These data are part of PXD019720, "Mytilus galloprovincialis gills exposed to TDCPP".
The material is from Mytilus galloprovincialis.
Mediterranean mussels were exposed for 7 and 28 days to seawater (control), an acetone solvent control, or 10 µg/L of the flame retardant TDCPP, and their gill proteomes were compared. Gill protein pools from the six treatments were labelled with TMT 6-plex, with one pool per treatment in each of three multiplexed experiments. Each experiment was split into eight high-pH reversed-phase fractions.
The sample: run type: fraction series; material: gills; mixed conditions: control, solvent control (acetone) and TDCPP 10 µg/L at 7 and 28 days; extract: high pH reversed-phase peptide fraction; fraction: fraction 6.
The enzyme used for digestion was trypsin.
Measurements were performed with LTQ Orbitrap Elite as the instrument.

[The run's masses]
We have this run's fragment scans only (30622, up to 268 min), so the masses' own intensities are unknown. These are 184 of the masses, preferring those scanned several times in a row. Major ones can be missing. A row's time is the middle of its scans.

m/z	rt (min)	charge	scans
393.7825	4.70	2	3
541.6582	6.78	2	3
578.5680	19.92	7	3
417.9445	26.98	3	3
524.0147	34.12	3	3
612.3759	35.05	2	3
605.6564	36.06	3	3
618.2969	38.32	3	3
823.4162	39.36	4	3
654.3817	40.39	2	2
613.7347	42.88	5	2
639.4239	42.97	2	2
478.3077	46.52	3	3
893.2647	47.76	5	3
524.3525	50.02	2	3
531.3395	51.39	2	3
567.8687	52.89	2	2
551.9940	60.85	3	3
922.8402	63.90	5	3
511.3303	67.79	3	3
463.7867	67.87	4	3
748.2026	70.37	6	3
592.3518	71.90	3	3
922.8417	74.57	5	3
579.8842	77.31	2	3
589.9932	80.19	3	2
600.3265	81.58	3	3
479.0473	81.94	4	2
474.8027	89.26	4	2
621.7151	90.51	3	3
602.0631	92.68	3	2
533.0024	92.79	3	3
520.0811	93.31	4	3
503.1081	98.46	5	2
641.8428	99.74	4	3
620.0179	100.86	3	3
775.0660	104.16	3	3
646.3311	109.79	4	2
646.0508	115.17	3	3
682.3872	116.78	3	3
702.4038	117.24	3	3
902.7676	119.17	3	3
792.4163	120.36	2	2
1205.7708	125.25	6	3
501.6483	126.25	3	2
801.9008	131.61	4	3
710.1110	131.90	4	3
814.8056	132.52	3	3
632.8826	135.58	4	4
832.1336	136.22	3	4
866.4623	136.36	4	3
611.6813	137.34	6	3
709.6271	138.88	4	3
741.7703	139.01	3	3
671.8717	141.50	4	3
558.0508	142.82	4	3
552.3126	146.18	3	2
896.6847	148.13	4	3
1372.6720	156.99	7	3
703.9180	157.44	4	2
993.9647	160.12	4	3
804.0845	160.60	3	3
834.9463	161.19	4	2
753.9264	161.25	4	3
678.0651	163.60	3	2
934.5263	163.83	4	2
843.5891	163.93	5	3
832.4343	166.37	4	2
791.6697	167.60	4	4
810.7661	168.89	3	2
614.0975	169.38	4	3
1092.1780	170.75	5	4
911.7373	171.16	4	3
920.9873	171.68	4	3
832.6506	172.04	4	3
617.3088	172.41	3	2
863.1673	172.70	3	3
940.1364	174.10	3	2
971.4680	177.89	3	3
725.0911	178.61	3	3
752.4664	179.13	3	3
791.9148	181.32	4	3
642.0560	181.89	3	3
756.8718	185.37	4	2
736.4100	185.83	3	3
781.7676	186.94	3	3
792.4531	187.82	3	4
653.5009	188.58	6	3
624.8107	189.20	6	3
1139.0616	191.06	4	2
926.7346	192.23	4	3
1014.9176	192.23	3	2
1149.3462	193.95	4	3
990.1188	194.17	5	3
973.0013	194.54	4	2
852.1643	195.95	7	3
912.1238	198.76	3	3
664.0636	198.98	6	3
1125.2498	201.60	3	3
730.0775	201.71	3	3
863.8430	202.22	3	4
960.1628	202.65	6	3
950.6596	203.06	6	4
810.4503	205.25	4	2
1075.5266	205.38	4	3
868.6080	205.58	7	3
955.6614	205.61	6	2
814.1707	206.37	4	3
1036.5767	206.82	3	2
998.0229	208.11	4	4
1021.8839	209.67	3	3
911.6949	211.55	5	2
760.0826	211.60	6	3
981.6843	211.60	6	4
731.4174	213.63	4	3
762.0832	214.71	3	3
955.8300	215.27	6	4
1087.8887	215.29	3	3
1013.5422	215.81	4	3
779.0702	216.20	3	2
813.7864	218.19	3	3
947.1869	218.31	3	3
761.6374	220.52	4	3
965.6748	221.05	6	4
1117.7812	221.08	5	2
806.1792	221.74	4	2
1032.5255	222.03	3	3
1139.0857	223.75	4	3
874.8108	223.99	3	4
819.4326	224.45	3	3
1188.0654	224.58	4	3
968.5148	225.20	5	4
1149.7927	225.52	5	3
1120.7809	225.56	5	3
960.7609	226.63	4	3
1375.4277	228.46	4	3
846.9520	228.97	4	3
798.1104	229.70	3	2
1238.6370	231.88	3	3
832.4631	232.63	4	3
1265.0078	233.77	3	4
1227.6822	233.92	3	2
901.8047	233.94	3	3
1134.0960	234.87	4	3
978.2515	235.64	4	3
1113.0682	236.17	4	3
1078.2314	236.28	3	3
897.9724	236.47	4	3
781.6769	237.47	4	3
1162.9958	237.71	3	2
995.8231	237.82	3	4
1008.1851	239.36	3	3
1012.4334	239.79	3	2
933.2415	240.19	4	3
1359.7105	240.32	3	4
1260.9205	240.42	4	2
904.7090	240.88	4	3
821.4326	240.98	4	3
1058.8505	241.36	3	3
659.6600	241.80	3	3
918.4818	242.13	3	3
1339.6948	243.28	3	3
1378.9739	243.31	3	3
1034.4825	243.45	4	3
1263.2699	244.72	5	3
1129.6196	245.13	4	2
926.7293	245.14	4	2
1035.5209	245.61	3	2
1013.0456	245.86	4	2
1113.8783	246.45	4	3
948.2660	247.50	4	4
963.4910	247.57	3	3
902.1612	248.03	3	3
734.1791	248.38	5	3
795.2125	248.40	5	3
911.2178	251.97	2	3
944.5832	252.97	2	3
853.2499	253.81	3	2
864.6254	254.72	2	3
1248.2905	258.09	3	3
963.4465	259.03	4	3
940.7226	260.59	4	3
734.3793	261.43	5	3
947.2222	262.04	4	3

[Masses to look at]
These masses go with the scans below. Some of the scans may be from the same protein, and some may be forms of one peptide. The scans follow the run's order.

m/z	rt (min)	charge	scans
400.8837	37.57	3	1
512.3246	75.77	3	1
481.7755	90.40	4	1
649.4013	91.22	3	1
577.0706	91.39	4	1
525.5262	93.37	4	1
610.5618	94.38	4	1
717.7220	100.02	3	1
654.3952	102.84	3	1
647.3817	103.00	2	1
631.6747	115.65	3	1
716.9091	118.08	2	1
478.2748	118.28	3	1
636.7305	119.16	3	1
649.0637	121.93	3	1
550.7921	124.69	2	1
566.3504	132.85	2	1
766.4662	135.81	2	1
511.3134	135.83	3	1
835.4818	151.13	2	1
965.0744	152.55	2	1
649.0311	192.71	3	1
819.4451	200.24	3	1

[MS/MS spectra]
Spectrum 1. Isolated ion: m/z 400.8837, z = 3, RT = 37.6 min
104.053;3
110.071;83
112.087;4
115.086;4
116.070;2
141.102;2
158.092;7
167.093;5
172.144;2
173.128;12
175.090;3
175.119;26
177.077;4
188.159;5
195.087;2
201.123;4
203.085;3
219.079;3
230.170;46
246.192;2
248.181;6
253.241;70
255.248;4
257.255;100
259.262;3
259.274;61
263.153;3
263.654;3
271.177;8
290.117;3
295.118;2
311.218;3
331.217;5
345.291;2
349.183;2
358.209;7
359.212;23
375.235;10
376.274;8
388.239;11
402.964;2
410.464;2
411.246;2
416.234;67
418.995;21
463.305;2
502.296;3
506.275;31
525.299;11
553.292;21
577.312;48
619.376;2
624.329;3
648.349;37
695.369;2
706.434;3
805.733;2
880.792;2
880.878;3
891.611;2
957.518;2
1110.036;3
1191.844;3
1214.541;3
Peak assignments:
175.119	y1 +R
375.235	y3 +SL
506.275	y4 +M
577.312	y5 +A
648.349	y6 +A
359.212	b1 +(tmt)-E
416.234	b2 +G
553.292	b3 +H
624.329	b4 +A
695.369	b5 +A
158.092	y1-NH3
271.177	y2-NH3
358.209	y3-NH3
331.217	a1
388.239	a2
525.299	a3
167.093	internal-GH-CO
173.128	internal-SL-CO
175.090	internal-AM-CO
195.087	internal-GH
201.123	internal-SL
203.085	internal-AM
219.079	internal-MS
290.117	internal-AMS
104.053	imm. M
110.071	imm. H
112.087	imm. R-NH3
230.170	whole tag
Top hit: (tmt)-EGHAAMSLR (99%)

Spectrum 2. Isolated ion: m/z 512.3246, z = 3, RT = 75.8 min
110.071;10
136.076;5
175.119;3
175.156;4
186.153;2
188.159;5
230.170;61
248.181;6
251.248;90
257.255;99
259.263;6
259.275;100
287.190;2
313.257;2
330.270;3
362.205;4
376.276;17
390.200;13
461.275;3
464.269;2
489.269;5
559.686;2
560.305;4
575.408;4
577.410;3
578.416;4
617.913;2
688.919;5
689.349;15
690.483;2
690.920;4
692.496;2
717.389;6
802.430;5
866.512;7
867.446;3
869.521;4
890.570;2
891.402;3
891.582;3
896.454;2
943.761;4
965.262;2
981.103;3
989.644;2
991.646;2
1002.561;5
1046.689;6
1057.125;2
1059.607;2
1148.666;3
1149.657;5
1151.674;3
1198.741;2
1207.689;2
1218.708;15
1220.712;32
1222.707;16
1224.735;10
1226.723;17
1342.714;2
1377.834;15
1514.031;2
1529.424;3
Peak assignments:
376.276	y1 +K(tmt)
1046.689	y5
390.200	b1 +(tmt)-C(cam)
489.269	b2 +V
560.305	b3 +A
689.349	b4 +E
802.430	b5 +I
362.205	a1
461.275	a2
230.170	whole tag
Top hit: (tmt)-C(cam)VAEIK(tmt)K(tmt) (90%)

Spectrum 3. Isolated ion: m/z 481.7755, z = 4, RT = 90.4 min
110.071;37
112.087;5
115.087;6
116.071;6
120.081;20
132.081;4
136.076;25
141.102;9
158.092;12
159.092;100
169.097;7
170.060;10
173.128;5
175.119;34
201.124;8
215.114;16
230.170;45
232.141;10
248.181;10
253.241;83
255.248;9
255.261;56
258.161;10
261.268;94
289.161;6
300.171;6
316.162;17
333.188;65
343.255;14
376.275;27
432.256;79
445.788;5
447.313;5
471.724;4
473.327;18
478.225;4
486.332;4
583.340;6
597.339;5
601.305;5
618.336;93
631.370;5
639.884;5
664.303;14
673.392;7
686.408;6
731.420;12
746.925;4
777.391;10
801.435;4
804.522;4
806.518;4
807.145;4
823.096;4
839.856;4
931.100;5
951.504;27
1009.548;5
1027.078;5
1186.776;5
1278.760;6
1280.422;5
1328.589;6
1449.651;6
Peak assignments:
175.119	y1 +R
232.141	y2 +G
333.188	y3 +T
432.256	y4 +V
618.336	y5 +W
731.420	y6 +I
951.504	y8 +GY
597.339	b6 2+
746.925	b8 2+ +IW
158.092	y1-NH3
215.114	y2-NH3
316.162	y3-NH3
601.305	y5-NH3
173.128	internal-VT-CO
201.124	internal-VT
300.171	internal-IW
112.087	imm. R-NH3
136.076	imm. Y
159.092	imm. W
230.170	whole tag
Top hit: (tmt)-RDK(tmt)DGYIWVTGR (99%)

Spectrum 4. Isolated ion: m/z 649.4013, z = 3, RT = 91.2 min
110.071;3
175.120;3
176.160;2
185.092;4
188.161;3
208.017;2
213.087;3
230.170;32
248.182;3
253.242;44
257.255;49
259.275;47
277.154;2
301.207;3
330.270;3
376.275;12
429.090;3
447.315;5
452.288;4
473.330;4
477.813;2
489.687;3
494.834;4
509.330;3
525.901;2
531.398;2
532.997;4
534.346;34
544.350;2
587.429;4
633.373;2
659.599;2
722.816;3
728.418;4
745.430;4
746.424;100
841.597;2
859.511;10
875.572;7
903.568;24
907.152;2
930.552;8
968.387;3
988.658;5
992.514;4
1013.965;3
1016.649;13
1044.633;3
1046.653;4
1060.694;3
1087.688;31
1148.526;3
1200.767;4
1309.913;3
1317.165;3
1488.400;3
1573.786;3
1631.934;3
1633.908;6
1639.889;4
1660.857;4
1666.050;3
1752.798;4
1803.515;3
Peak assignments:
376.275	y1 +K(tmt)
447.315	y2 +A
534.346	y3 +S
746.424	y5 +PD
859.511	y6 +I
930.552	y7 +A
587.429	b1 +(tmt)-K(tmt)
903.568	b4 +TSQ
452.288	b4 2+
1016.649	b5 +I
1087.688	b6 +A
544.350	b6 2+
1200.767	b7 +I
728.418	y5-H2O
875.572	a4
988.658	a5
185.092	internal-PD-CO
213.087	internal-PD
230.170	whole tag
Top hit: (tmt)-K(tmt)TSQIAIPDSAK(tmt) (99%)

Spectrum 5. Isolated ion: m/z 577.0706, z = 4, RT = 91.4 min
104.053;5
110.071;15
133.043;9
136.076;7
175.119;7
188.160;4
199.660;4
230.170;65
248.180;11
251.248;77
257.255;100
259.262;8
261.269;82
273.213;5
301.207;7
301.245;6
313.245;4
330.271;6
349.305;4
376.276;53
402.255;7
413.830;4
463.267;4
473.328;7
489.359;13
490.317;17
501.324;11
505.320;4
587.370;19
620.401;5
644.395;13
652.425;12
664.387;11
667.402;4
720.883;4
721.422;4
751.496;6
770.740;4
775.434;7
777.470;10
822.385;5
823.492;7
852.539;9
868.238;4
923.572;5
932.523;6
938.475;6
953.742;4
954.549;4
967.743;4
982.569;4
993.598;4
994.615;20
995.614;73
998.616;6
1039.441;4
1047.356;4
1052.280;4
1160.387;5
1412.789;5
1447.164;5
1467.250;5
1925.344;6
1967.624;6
Peak assignments:
376.276	y1 +K(tmt)
490.317	y2 +N
587.370	y3 +P
644.395	y4 +G
775.434	y5 +M
998.616	b6
852.539	b5-NH3
104.053	imm. M
133.043	imm. C(cam)
230.170	whole tag
Top hit: (tmt)-K(tmt)AGPGELTASC(cam)MGPNK(tmt) (85%)

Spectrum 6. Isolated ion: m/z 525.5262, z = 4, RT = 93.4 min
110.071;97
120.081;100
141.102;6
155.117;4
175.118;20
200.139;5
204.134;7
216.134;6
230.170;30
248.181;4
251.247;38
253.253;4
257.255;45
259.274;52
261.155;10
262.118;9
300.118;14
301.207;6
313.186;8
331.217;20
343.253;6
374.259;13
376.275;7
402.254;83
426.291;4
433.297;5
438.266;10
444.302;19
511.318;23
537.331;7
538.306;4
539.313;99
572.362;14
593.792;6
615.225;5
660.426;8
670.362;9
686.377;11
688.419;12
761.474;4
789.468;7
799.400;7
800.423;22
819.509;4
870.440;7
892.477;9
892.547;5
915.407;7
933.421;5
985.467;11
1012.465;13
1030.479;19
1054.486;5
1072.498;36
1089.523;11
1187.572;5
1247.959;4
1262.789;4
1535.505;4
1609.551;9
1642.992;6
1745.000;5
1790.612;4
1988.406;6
Peak assignments:
175.118	y1 +R
444.302	y3 +LR
572.362	y4 +Q
1089.523	y9
593.792	y10 2+ +P
331.217	b1 +(tmt)-T
402.254	b2 +A
539.313	b3 +H
686.377	b4 +F
800.423	b5 +N
426.291	y3-H2O
670.362	y5-NH3
799.400	y6-NH3
870.440	y7-NH3
985.467	y8-NH3
1072.498	y9-NH3
261.155	b3-H2O 2+
374.259	a2
511.318	a3
262.118	internal-FN
300.118	internal-PSD
615.225	internal-PSDAED
110.071	imm. H
120.081	imm. F
230.170	whole tag
Top hit: (tmt)-TAHFNIPSDAEDQLRR (99%)

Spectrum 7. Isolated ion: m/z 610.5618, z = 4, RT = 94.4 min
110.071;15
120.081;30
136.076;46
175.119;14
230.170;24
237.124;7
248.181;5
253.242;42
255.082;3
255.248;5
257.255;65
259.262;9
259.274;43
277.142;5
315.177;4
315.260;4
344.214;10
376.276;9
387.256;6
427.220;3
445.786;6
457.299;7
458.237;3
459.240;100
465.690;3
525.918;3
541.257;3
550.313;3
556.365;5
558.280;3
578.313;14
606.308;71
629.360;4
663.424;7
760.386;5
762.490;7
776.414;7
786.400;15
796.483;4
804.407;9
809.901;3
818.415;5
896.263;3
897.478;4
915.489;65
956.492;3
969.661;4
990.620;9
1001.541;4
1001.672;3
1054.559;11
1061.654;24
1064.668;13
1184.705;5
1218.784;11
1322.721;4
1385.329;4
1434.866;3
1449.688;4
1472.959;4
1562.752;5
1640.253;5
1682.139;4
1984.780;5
Peak assignments:
175.119	y1 +R
915.489	y8
818.415	y13 2+
344.214	b2 +(tmt)-GG
459.240	b3 +D
606.308	b4 +F
804.407	b6 +PT
897.478	y8-H2O
1054.559	y9-NH3
809.901	y13-NH3 2+
786.400	b6-H2O
578.313	a4
776.414	a6
427.220	internal-PETV
558.280	internal-YTHR
110.071	imm. H
120.081	imm. F
136.076	imm. Y
230.170	whole tag
Top hit: (tmt)-GGDFPTYYTHRPETVISNR (90%)

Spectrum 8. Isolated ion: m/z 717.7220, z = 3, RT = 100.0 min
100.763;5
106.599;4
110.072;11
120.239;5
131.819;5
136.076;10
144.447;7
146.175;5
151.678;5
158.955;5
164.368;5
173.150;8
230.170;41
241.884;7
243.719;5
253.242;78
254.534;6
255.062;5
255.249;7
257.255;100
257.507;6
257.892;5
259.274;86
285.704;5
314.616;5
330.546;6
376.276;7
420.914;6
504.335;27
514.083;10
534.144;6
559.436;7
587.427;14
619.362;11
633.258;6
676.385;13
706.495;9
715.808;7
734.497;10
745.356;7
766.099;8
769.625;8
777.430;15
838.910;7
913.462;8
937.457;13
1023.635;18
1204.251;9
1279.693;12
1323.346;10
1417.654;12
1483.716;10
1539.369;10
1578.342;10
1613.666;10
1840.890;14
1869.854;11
Peak assignments:
376.276	y1 +K(tmt)
504.335	y3 +GA
619.362	y4 +D
676.385	y5 +G
777.430	y6 +T
937.457	y7 +C(cam)
1417.654	y11
587.427	b1 +(tmt)-K(tmt)
734.497	b2 +F
559.436	a1
706.495	a2
136.076	imm. Y
230.170	whole tag
Top hit: (tmt)-K(tmt)FPGYYC(cam)TGDGAK(tmt) (99%)

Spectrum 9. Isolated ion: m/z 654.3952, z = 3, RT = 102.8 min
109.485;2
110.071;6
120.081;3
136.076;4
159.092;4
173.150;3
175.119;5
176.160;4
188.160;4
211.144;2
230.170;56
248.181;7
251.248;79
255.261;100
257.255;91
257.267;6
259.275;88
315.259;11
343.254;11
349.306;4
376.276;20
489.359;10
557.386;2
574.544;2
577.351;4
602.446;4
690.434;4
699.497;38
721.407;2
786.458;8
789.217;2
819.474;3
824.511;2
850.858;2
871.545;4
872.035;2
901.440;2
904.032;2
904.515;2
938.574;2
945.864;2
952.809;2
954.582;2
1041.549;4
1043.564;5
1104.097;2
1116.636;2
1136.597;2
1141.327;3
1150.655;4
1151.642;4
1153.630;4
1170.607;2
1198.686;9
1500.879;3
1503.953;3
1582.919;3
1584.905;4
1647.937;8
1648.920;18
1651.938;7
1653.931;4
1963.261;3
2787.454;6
Peak assignments:
376.276	y1 +K(tmt)
489.359	y2 +L
602.446	y3 +L
699.497	y4 +P
871.545	y6 +GD
343.254	b1 +(tmt)-I
954.582	y7-CH4SO
1198.686	b7-CH4SO
315.259	a1
230.170	whole tag
Top hit: (tmt)-IK(tmt)NEM(ox)GDPLLK(tmt) (90%)

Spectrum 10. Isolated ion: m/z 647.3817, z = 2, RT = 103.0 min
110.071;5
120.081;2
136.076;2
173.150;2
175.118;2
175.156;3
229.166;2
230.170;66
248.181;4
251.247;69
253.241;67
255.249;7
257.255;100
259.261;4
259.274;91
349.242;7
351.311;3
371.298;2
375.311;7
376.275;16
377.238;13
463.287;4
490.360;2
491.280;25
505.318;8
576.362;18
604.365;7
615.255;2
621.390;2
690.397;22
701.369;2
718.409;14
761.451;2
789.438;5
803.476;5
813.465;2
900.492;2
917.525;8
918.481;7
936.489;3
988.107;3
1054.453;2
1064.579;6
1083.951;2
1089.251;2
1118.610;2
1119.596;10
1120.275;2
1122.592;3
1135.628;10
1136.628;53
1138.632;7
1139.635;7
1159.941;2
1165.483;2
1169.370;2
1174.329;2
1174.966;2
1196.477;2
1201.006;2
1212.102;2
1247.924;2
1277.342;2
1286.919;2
Peak assignments:
376.275	y1 +K(tmt)
505.318	y2 +E
690.397	y4 +NA
803.476	y5 +I
917.525	y6 +N
377.238	b1 +(tmt)-F
491.280	b2 +N
604.365	b3 +I
718.409	b4 +N
789.438	b5 +A
918.481	b6 +E
349.242	a1
463.287	a2
761.451	a5
120.081	imm. F
230.170	whole tag
Top hit: (tmt)-FNINAEK(tmt) (99%)

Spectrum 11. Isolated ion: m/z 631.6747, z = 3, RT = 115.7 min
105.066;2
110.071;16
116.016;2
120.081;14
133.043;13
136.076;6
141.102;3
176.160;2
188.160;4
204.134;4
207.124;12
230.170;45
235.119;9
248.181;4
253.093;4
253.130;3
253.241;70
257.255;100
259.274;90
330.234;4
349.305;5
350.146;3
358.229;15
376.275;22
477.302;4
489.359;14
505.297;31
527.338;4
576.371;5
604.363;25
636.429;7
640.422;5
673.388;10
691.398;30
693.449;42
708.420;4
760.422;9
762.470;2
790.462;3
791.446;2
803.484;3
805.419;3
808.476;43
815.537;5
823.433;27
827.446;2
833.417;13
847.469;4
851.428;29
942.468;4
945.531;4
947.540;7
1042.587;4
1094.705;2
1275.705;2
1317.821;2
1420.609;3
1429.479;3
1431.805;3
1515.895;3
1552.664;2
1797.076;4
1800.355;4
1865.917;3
Peak assignments:
376.275	y1 +K(tmt)
489.359	y2 +I
636.429	y3 +F
693.449	y4 +G
808.476	y5 +N(deam)
945.531	y6 +H
1042.587	y7 +P
358.229	b1 +(tmt)-Q
505.297	b2 +F
604.363	b3 +V
691.398	b4 +S
851.428	b5 +C(cam)
791.446	y5-NH3
673.388	b4-H2O
833.417	b5-H2O
330.234	a1
477.302	a2
576.371	a3
823.433	a5
207.124	internal-PH-CO
235.119	internal-PH
253.093	internal-HN(deam)
350.146	internal-PHN(deam)
110.071	imm. H
120.081	imm. F
133.043	imm. C(cam)
230.170	whole tag
Top hit: (tmt)-QFVSC(cam)PHN(deam)GFIK(tmt) (99%)

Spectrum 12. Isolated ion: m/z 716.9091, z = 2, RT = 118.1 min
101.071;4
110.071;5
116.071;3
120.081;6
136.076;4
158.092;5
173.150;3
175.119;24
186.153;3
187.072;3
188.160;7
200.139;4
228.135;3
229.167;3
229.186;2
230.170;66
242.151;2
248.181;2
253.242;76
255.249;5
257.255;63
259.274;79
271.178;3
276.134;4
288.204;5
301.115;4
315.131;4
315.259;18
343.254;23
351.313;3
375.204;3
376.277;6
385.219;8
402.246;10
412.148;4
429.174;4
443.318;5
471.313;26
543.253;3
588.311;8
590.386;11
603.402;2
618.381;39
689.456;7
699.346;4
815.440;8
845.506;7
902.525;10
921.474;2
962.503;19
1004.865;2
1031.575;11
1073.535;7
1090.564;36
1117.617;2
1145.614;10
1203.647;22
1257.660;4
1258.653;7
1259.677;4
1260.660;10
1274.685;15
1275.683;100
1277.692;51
Peak assignments:
175.119	y1 +R
288.204	y2 +L
402.246	y3 +N
588.311	y5 +GE
815.440	y7 +VQ
962.503	y8 +F
1090.564	y9 +Q
343.254	b1 +(tmt)-L
471.313	b2 +Q
618.381	b3 +F
845.506	b5 +VQ
902.525	b6 +G
1031.575	b7 +E
1145.614	b8 +N
158.092	y1-NH3
271.178	y2-NH3
385.219	y3-NH3
699.346	y6-NH3
1073.535	y9-NH3
315.259	a1
443.318	a2
590.386	a3
1117.617	a8
301.115	internal-GEN
315.131	internal-QGE
375.204	internal-QFV
429.174	internal-QGEN
101.071	imm. Q
120.081	imm. F
230.170	whole tag
Top hit: (tmt)-LQFVQGENLR (99%)

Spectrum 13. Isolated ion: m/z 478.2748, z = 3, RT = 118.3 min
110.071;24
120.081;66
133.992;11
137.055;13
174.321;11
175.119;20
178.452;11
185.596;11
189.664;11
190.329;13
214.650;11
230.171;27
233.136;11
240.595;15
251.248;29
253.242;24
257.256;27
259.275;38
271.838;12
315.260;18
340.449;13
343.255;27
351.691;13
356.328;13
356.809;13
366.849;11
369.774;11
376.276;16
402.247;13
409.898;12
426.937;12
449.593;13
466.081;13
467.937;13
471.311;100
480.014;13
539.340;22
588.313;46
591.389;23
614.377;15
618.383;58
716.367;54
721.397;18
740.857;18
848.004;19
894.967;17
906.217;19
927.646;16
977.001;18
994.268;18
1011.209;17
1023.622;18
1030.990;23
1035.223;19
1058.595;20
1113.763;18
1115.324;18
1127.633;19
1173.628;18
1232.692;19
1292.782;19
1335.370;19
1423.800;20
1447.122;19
The same neutral mass as scan 12, at another charge and at about the same time. The peaks in common include scan 12's b1, b2, b3, y1, y3 and y5.
Peak assignments:
175.119	y1 +R
402.247	y3 +NL
588.313	y5 +GE
716.367	y6 +Q
343.255	b1 +(tmt)-L
471.311	b2 +Q
618.383	b3 +F
315.260	a1
120.081	imm. F
230.171	whole tag
Top hit: (tmt)-LQFVQGENLR (99%)

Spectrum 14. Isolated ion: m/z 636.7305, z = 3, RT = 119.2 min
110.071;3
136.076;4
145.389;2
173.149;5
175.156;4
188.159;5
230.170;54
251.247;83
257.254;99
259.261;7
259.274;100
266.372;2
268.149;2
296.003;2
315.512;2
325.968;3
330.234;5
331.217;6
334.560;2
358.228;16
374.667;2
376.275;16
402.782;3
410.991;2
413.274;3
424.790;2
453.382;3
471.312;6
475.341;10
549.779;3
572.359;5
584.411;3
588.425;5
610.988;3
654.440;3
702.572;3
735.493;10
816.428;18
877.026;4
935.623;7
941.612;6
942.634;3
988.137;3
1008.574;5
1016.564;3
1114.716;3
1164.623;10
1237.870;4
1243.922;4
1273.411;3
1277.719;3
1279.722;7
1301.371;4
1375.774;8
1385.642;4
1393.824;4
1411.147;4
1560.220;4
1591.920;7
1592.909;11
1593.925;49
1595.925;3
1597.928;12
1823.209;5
Peak assignments:
376.275	y1 +K(tmt)
475.341	y2 +V
588.425	y3 +I
735.493	y4 +F
358.228	b1 +(tmt)-Q
471.312	b2 +L
572.359	b3 +T
816.428	b5 +ED
330.234	a1
230.170	whole tag
Top hit: (tmt)-QLTEDK(tmt)FIVK(tmt) (90%)

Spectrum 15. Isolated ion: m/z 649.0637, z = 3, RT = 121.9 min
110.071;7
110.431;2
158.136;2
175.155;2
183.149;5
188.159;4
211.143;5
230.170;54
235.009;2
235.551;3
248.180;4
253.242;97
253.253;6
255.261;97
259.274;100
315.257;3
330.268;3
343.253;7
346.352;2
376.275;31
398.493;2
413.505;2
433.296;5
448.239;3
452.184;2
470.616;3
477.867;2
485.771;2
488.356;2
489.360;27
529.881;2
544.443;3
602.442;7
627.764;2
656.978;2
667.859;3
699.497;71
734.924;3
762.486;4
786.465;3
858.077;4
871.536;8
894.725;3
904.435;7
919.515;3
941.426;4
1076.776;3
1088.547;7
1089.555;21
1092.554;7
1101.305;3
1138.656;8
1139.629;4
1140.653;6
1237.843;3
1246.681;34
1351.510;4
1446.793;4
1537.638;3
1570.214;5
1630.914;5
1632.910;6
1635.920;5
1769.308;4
Compared with scan 9, this peptide measures about 15.99 Da lighter. Recurring here: scan 9's b1, y1, y2, y3, y4 and y6.
Peak assignments:
376.275	y1 +K(tmt)
489.360	y2 +L
602.442	y3 +L
699.497	y4 +P
871.536	y6 +GD
343.253	b1 +(tmt)-I
1246.681	b7
315.257	a1
230.170	whole tag
Top hit: (tmt)-IK(tmt)NEMGDPLLK(tmt) (99%)

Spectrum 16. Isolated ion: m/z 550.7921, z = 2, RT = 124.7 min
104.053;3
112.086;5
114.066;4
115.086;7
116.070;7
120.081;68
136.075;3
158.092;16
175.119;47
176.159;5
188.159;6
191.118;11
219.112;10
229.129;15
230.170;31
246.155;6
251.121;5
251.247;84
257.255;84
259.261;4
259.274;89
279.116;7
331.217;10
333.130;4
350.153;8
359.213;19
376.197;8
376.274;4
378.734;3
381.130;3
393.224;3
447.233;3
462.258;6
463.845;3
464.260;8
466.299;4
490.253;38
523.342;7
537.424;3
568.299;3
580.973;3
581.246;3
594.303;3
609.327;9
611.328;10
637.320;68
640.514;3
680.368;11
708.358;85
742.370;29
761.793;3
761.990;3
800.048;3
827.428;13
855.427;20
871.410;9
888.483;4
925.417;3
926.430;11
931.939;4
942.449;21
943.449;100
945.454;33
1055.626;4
Peak assignments:
175.119	y1 +R
246.155	y2 +A
393.224	y3 +F
464.260	y4 +A
611.328	y5 +F
742.370	y6 +M
359.213	b1 +(tmt)-E
490.253	b2 +M
637.320	b3 +F
708.358	b4 +A
855.427	b5 +F
158.092	y1-NH3
229.129	y2-NH3
376.197	y3-NH3
447.233	y4-NH3
594.303	y5-NH3
331.217	a1
462.258	a2
609.327	a3
680.368	a4
827.428	a5
191.118	internal-FA-CO
219.112	internal-FA
251.121	internal-MF-CO
279.116	internal-MF
350.153	internal-MFA
104.053	imm. M
112.086	imm. R-NH3
120.081	imm. F
230.170	whole tag
Top hit: (tmt)-EMFAFAR (99%)

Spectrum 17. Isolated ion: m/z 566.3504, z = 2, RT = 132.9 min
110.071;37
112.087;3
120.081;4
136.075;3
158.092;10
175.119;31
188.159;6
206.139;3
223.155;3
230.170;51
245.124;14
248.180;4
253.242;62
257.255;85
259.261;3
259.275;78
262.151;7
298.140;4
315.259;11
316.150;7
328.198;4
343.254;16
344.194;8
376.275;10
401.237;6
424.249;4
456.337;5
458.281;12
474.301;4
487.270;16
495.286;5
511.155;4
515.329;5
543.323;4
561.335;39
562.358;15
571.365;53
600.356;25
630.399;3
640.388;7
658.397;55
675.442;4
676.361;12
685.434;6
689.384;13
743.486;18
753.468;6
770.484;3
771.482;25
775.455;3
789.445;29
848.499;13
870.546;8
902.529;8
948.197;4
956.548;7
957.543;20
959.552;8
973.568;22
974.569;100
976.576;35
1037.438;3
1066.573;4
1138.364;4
Peak assignments:
175.119	y1 +R
262.151	y2 +S
474.301	y4 +IV
561.335	y5 +S
676.361	y6 +D
789.445	y7 +L
343.254	b1 +(tmt)-L
456.337	b2 +L
571.365	b3 +D
658.397	b4 +S
771.482	b5 +I
870.546	b6 +V
158.092	y1-NH3
245.124	y2-NH3
344.194	y3-NH3
543.323	y5-H2O
640.388	b4-H2O
753.468	b5-H2O
315.259	a1
630.399	a4
743.486	a5
298.140	internal-LDS-H2O
316.150	internal-LDS
112.087	imm. R-NH3
230.170	whole tag
Top hit: (tmt)-LLDSIVSR (99%)

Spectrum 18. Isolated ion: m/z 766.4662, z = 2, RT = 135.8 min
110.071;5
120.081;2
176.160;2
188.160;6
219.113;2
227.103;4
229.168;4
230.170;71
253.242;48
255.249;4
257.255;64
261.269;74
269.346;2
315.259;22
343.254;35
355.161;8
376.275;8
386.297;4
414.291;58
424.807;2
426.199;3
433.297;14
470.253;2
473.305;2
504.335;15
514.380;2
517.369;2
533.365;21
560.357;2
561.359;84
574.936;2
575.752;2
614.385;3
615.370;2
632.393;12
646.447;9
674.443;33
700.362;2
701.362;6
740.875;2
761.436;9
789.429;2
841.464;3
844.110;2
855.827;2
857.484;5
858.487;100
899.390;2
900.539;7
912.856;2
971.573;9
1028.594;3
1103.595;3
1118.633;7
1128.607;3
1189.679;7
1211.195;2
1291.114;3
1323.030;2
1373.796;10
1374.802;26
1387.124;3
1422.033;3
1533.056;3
Peak assignments:
376.275	y1 +K(tmt)
433.297	y2 +G
504.335	y3 +A
632.393	y4 +Q
761.436	y5 +E
858.487	y6 +P
971.573	y7 +I
1118.633	y8 +F
1189.679	y9 +A
343.254	b1 +(tmt)-I
414.291	b2 +A
561.359	b3 +F
674.443	b4 +I
900.539	b6 +PE
1028.594	b7 +Q
614.385	y4-H2O
615.370	y4-NH3
841.464	y6-NH3
315.259	a1
386.297	a2
533.365	a3
646.447	a4
219.113	internal-AF
227.103	internal-PE
355.161	internal-PEQ
426.199	internal-PEQA
120.081	imm. F
230.170	whole tag
Top hit: (tmt)-IAFIPEQAGK(tmt) (99%)

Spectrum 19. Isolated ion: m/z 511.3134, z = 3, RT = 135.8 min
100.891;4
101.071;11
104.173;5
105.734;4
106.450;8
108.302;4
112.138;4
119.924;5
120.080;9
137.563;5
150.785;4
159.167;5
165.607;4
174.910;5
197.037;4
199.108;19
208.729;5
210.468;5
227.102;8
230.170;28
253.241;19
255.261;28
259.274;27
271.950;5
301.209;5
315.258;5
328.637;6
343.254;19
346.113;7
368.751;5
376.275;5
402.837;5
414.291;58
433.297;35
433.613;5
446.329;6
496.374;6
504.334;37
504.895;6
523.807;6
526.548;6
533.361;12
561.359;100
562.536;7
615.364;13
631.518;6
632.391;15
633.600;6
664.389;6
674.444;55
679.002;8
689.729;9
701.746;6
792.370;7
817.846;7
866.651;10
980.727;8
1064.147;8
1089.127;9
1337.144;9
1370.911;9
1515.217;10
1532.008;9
The same neutral mass as scan 18, in a different charge state and at about the same time. The peaks in common include scan 18's b1, b2, b3, b4, y1, y2, y3 and y4.
Peak assignments:
376.275	y1 +K(tmt)
433.297	y2 +G
504.334	y3 +A
632.391	y4 +Q
343.254	b1 +(tmt)-I
414.291	b2 +A
561.359	b3 +F
674.444	b4 +I
615.364	y4-NH3
315.258	a1
533.361	a3
199.108	internal-PE-CO
227.102	internal-PE
101.071	imm. Q
120.080	imm. F
230.170	whole tag
Top hit: (tmt)-IAFIPEQAGK(tmt) (99%)

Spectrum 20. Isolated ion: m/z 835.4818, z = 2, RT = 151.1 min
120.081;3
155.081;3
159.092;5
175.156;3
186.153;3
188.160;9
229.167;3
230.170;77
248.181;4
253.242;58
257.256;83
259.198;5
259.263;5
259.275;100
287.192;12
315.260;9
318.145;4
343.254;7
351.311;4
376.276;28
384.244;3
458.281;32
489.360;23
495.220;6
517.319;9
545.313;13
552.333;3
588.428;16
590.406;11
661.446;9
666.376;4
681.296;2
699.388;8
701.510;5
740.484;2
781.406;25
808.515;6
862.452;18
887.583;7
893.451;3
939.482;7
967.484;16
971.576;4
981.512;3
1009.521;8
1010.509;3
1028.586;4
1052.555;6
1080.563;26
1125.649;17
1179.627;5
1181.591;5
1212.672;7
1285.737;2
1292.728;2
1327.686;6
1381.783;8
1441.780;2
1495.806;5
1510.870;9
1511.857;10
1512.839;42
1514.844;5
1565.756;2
Peak assignments:
376.276	y1 +K(tmt)
489.360	y2 +L
590.406	y3 +T
661.446	y4 +A
808.515	y5 +F
971.576	y6 +Y
1125.649	y8 +PG
1212.672	y9 +S
343.254	b1 +(tmt)-I
458.281	b2 +D
545.313	b3 +S
699.388	b5 +PG
862.452	b6 +Y
1009.521	b7 +F
1080.563	b8 +A
315.260	a1
517.319	a3
1052.555	a8
318.145	internal-PGY
120.081	imm. F
230.170	whole tag
Top hit: (tmt)-IDSPGYFATLK(tmt) (99%)
Probably co-isolated: (tmt)-GPPANDWIVIK(tmt) [z=2] - b2 384.244, b4 552.333, y3 588.428, b5 666.376, y4 701.510, b6 781.406, b7 967.484, b10 1292.728

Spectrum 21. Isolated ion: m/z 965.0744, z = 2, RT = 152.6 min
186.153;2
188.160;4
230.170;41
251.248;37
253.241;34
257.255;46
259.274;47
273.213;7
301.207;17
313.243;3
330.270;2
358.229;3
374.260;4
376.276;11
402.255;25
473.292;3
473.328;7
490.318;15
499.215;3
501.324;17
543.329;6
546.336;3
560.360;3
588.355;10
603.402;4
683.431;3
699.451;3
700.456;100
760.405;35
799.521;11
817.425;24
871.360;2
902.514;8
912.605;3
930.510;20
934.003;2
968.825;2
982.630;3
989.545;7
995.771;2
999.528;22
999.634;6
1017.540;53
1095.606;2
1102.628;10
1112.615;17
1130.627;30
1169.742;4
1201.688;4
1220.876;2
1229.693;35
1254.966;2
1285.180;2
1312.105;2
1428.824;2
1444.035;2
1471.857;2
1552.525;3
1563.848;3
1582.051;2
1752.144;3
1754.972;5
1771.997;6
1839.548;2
Peak assignments:
376.276	y1 +K(tmt)
490.318	y2 +N
603.402	y3 +L
700.456	y4 +P
799.521	y5 +V
912.605	y6 +L
999.634	y7 +S
1169.742	y9 +GL
1428.824	y12 +SGD
301.207	b1 +(tmt)-A
402.255	b2 +T
501.324	b3 +V
588.355	b4 +S
760.405	b6 +GD
817.425	b7 +G
930.510	b8 +L
1017.540	b9 +S
1130.627	b10 +L
1229.693	b11 +V
473.292	y2-NH3
683.431	y4-NH3
999.528	b9-H2O
1112.615	b10-H2O
273.213	a1
374.260	a2
473.328	a3
560.360	a4
902.514	a8
989.545	a9
1102.628	a10
230.170	whole tag
Top hit: (tmt)-ATVSGDGLSLVPLNK(tmt) (99%)

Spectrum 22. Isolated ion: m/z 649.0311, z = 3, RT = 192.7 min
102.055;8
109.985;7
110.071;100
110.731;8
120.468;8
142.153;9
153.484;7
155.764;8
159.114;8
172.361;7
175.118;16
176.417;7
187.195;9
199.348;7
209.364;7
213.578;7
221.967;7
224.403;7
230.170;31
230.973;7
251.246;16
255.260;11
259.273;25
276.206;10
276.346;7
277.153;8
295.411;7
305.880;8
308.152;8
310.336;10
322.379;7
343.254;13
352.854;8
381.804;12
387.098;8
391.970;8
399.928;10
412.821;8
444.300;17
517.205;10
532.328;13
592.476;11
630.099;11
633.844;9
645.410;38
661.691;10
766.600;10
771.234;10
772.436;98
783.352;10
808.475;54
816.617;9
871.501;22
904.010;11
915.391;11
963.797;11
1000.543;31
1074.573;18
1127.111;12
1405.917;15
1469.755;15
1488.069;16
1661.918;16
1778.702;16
Peak assignments:
175.118	y1 +R
532.328	y4 +IIM
645.410	y5 +L
808.475	y6 +Y
1074.573	y8 +EH
343.254	b1 +(tmt)-I
444.300	b2 +T
772.436	b5 +VND
871.501	b6 +V
1000.543	b7 +E
277.153	internal-YL
102.055	imm. E
110.071	imm. H
230.170	whole tag
Top hit: (tmt)-ITVNDVEHYLIIMR (99%)

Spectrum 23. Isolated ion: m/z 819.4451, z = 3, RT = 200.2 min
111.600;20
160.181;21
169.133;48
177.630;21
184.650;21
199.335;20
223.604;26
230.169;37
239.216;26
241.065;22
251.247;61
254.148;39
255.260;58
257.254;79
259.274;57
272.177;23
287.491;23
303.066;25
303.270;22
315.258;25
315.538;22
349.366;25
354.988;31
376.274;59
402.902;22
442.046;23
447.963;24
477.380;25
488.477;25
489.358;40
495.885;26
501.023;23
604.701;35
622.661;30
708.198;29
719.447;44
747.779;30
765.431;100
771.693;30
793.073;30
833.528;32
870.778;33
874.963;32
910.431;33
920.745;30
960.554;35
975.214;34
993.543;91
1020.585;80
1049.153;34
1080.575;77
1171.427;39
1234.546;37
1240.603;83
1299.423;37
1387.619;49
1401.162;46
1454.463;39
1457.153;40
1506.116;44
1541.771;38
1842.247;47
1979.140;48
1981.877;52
Peak assignments:
376.274	y1 +K(tmt)
489.358	y2 +L
719.447	y4 +TE
1020.585	y7 +GMI
765.431	b5
993.543	b7 +VE
1080.575	b8 +S
1240.603	b9 +C(cam)
315.258	a1
254.148	internal-PVG
230.169	whole tag
Top hit: (tmt)-ISFTSVESC(cam)PVGMITELK(tmt) (90%)

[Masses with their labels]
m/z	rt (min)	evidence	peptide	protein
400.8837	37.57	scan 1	(tmt)-EGHAAMSLR	Filamin (A0A8B6DL76)
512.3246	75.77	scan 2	(tmt)-C(cam)VAEIK(tmt)K(tmt)	Formyltetrahydrofolate dehydrogenase (A0A8B6EE15)
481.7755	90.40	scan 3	(tmt)-RDK(tmt)DGYIWVTGR	acetate--CoA ligase (A0A8B6DFH9)
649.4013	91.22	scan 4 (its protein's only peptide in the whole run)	(tmt)-K(tmt)TSQIAIPDSAK(tmt)	Caspase 7 (A0A8B6EQN3) (rests on one peptide)
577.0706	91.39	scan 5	(tmt)-K(tmt)AGPGELTASC(cam)MGPNK(tmt)	Filamin (A0A8B6DL76)
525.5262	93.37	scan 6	(tmt)-TAHFNIPSDAEDQLRR	Ciliary microtubule inner protein 2C (A0A8B6CXZ8)
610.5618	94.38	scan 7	(tmt)-GGDFPTYYTHRPETVISNR	Ciliary microtubule inner protein 2C (A0A8B6CXZ8)
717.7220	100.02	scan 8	(tmt)-K(tmt)FPGYYC(cam)TGDGAK(tmt)	acetate--CoA ligase (A0A8B6DFH9)
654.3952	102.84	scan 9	(tmt)-IK(tmt)NEM(ox)GDPLLK(tmt)	a variant or close relative of Thioredoxin domain-containing protein 3 (A0A8B6BDL3)
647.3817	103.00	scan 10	(tmt)-FNINAEK(tmt)	Filamin (A0A8B6DL76)
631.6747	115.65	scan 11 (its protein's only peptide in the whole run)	(tmt)-QFVSC(cam)PHN(deam)GFIK(tmt)	Uncharacterized protein (A0A8B6GGY4) (rests on one peptide)
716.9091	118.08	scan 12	(tmt)-LQFVQGENLR	CCDC113/CCDC96 coiled-coil domain-containing protein (A0A8B6D3W8)
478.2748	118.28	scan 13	(tmt)-LQFVQGENLR	CCDC113/CCDC96 coiled-coil domain-containing protein (A0A8B6D3W8)
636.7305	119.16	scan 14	(tmt)-QLTEDK(tmt)FIVK(tmt)	26S proteasome regulatory subunit T4 (A0A8B6G690)
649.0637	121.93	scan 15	(tmt)-IK(tmt)NEMGDPLLK(tmt)	a variant or close relative of Thioredoxin domain-containing protein 3 (A0A8B6BDL3)
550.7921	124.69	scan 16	(tmt)-EMFAFAR	26S proteasome regulatory subunit T4 (A0A8B6G690)
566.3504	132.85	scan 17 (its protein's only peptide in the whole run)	(tmt)-LLDSIVSR	EKC/KEOPS complex subunit CGI121/TPRKB (A0A8B6BSK9) (rests on one peptide)
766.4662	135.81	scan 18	(tmt)-IAFIPEQAGK(tmt)	Filamin (A0A8B6DL76)
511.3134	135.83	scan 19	(tmt)-IAFIPEQAGK(tmt)	Filamin (A0A8B6DL76)
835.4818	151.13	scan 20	(tmt)-IDSPGYFATLK(tmt)	Filamin (A0A8B6DL76)
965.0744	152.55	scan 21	(tmt)-ATVSGDGLSLVPLNK(tmt)	Filamin (A0A8B6DL76)
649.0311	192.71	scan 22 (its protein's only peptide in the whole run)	(tmt)-ITVNDVEHYLIIMR	1-phosphatidylinositol-5-phosphate 4-kinase (A0A8B6BT26) (rests on one peptide)
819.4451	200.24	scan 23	(tmt)-ISFTSVESC(cam)PVGMITELK(tmt)	Filamin (A0A8B6DL76)

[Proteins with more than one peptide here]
- Scans 1, 5, 10, 18, 19, 20, 21 and 23: 7 peptides of Filamin (MGAL_10B000650, A0A8B6DL76). These scans cover residues 9-17, 238-248, 437-454, 615-629, 723-729, 940-949 and 1859-1874 of its 2050 residues.
- Scans 3 and 8: 2 peptides of acetate--CoA ligase (MGAL_10B092224A, A0A8B6DFH9). These scans cover residues 118-142 of its 275 residues.
- Scans 6 and 7: 2 peptides of Ciliary microtubule inner protein 2C (MGAL_10B076447, A0A8B6CXZ8). These scans cover residues 66-84 and 134-149 of its 201 residues.
- Scans 14 and 16: 2 peptides of 26S proteasome regulatory subunit T4 (MGAL_10B060207, A0A8B6G690). These scans cover residues 66-75 and 220-226 of its 392 residues.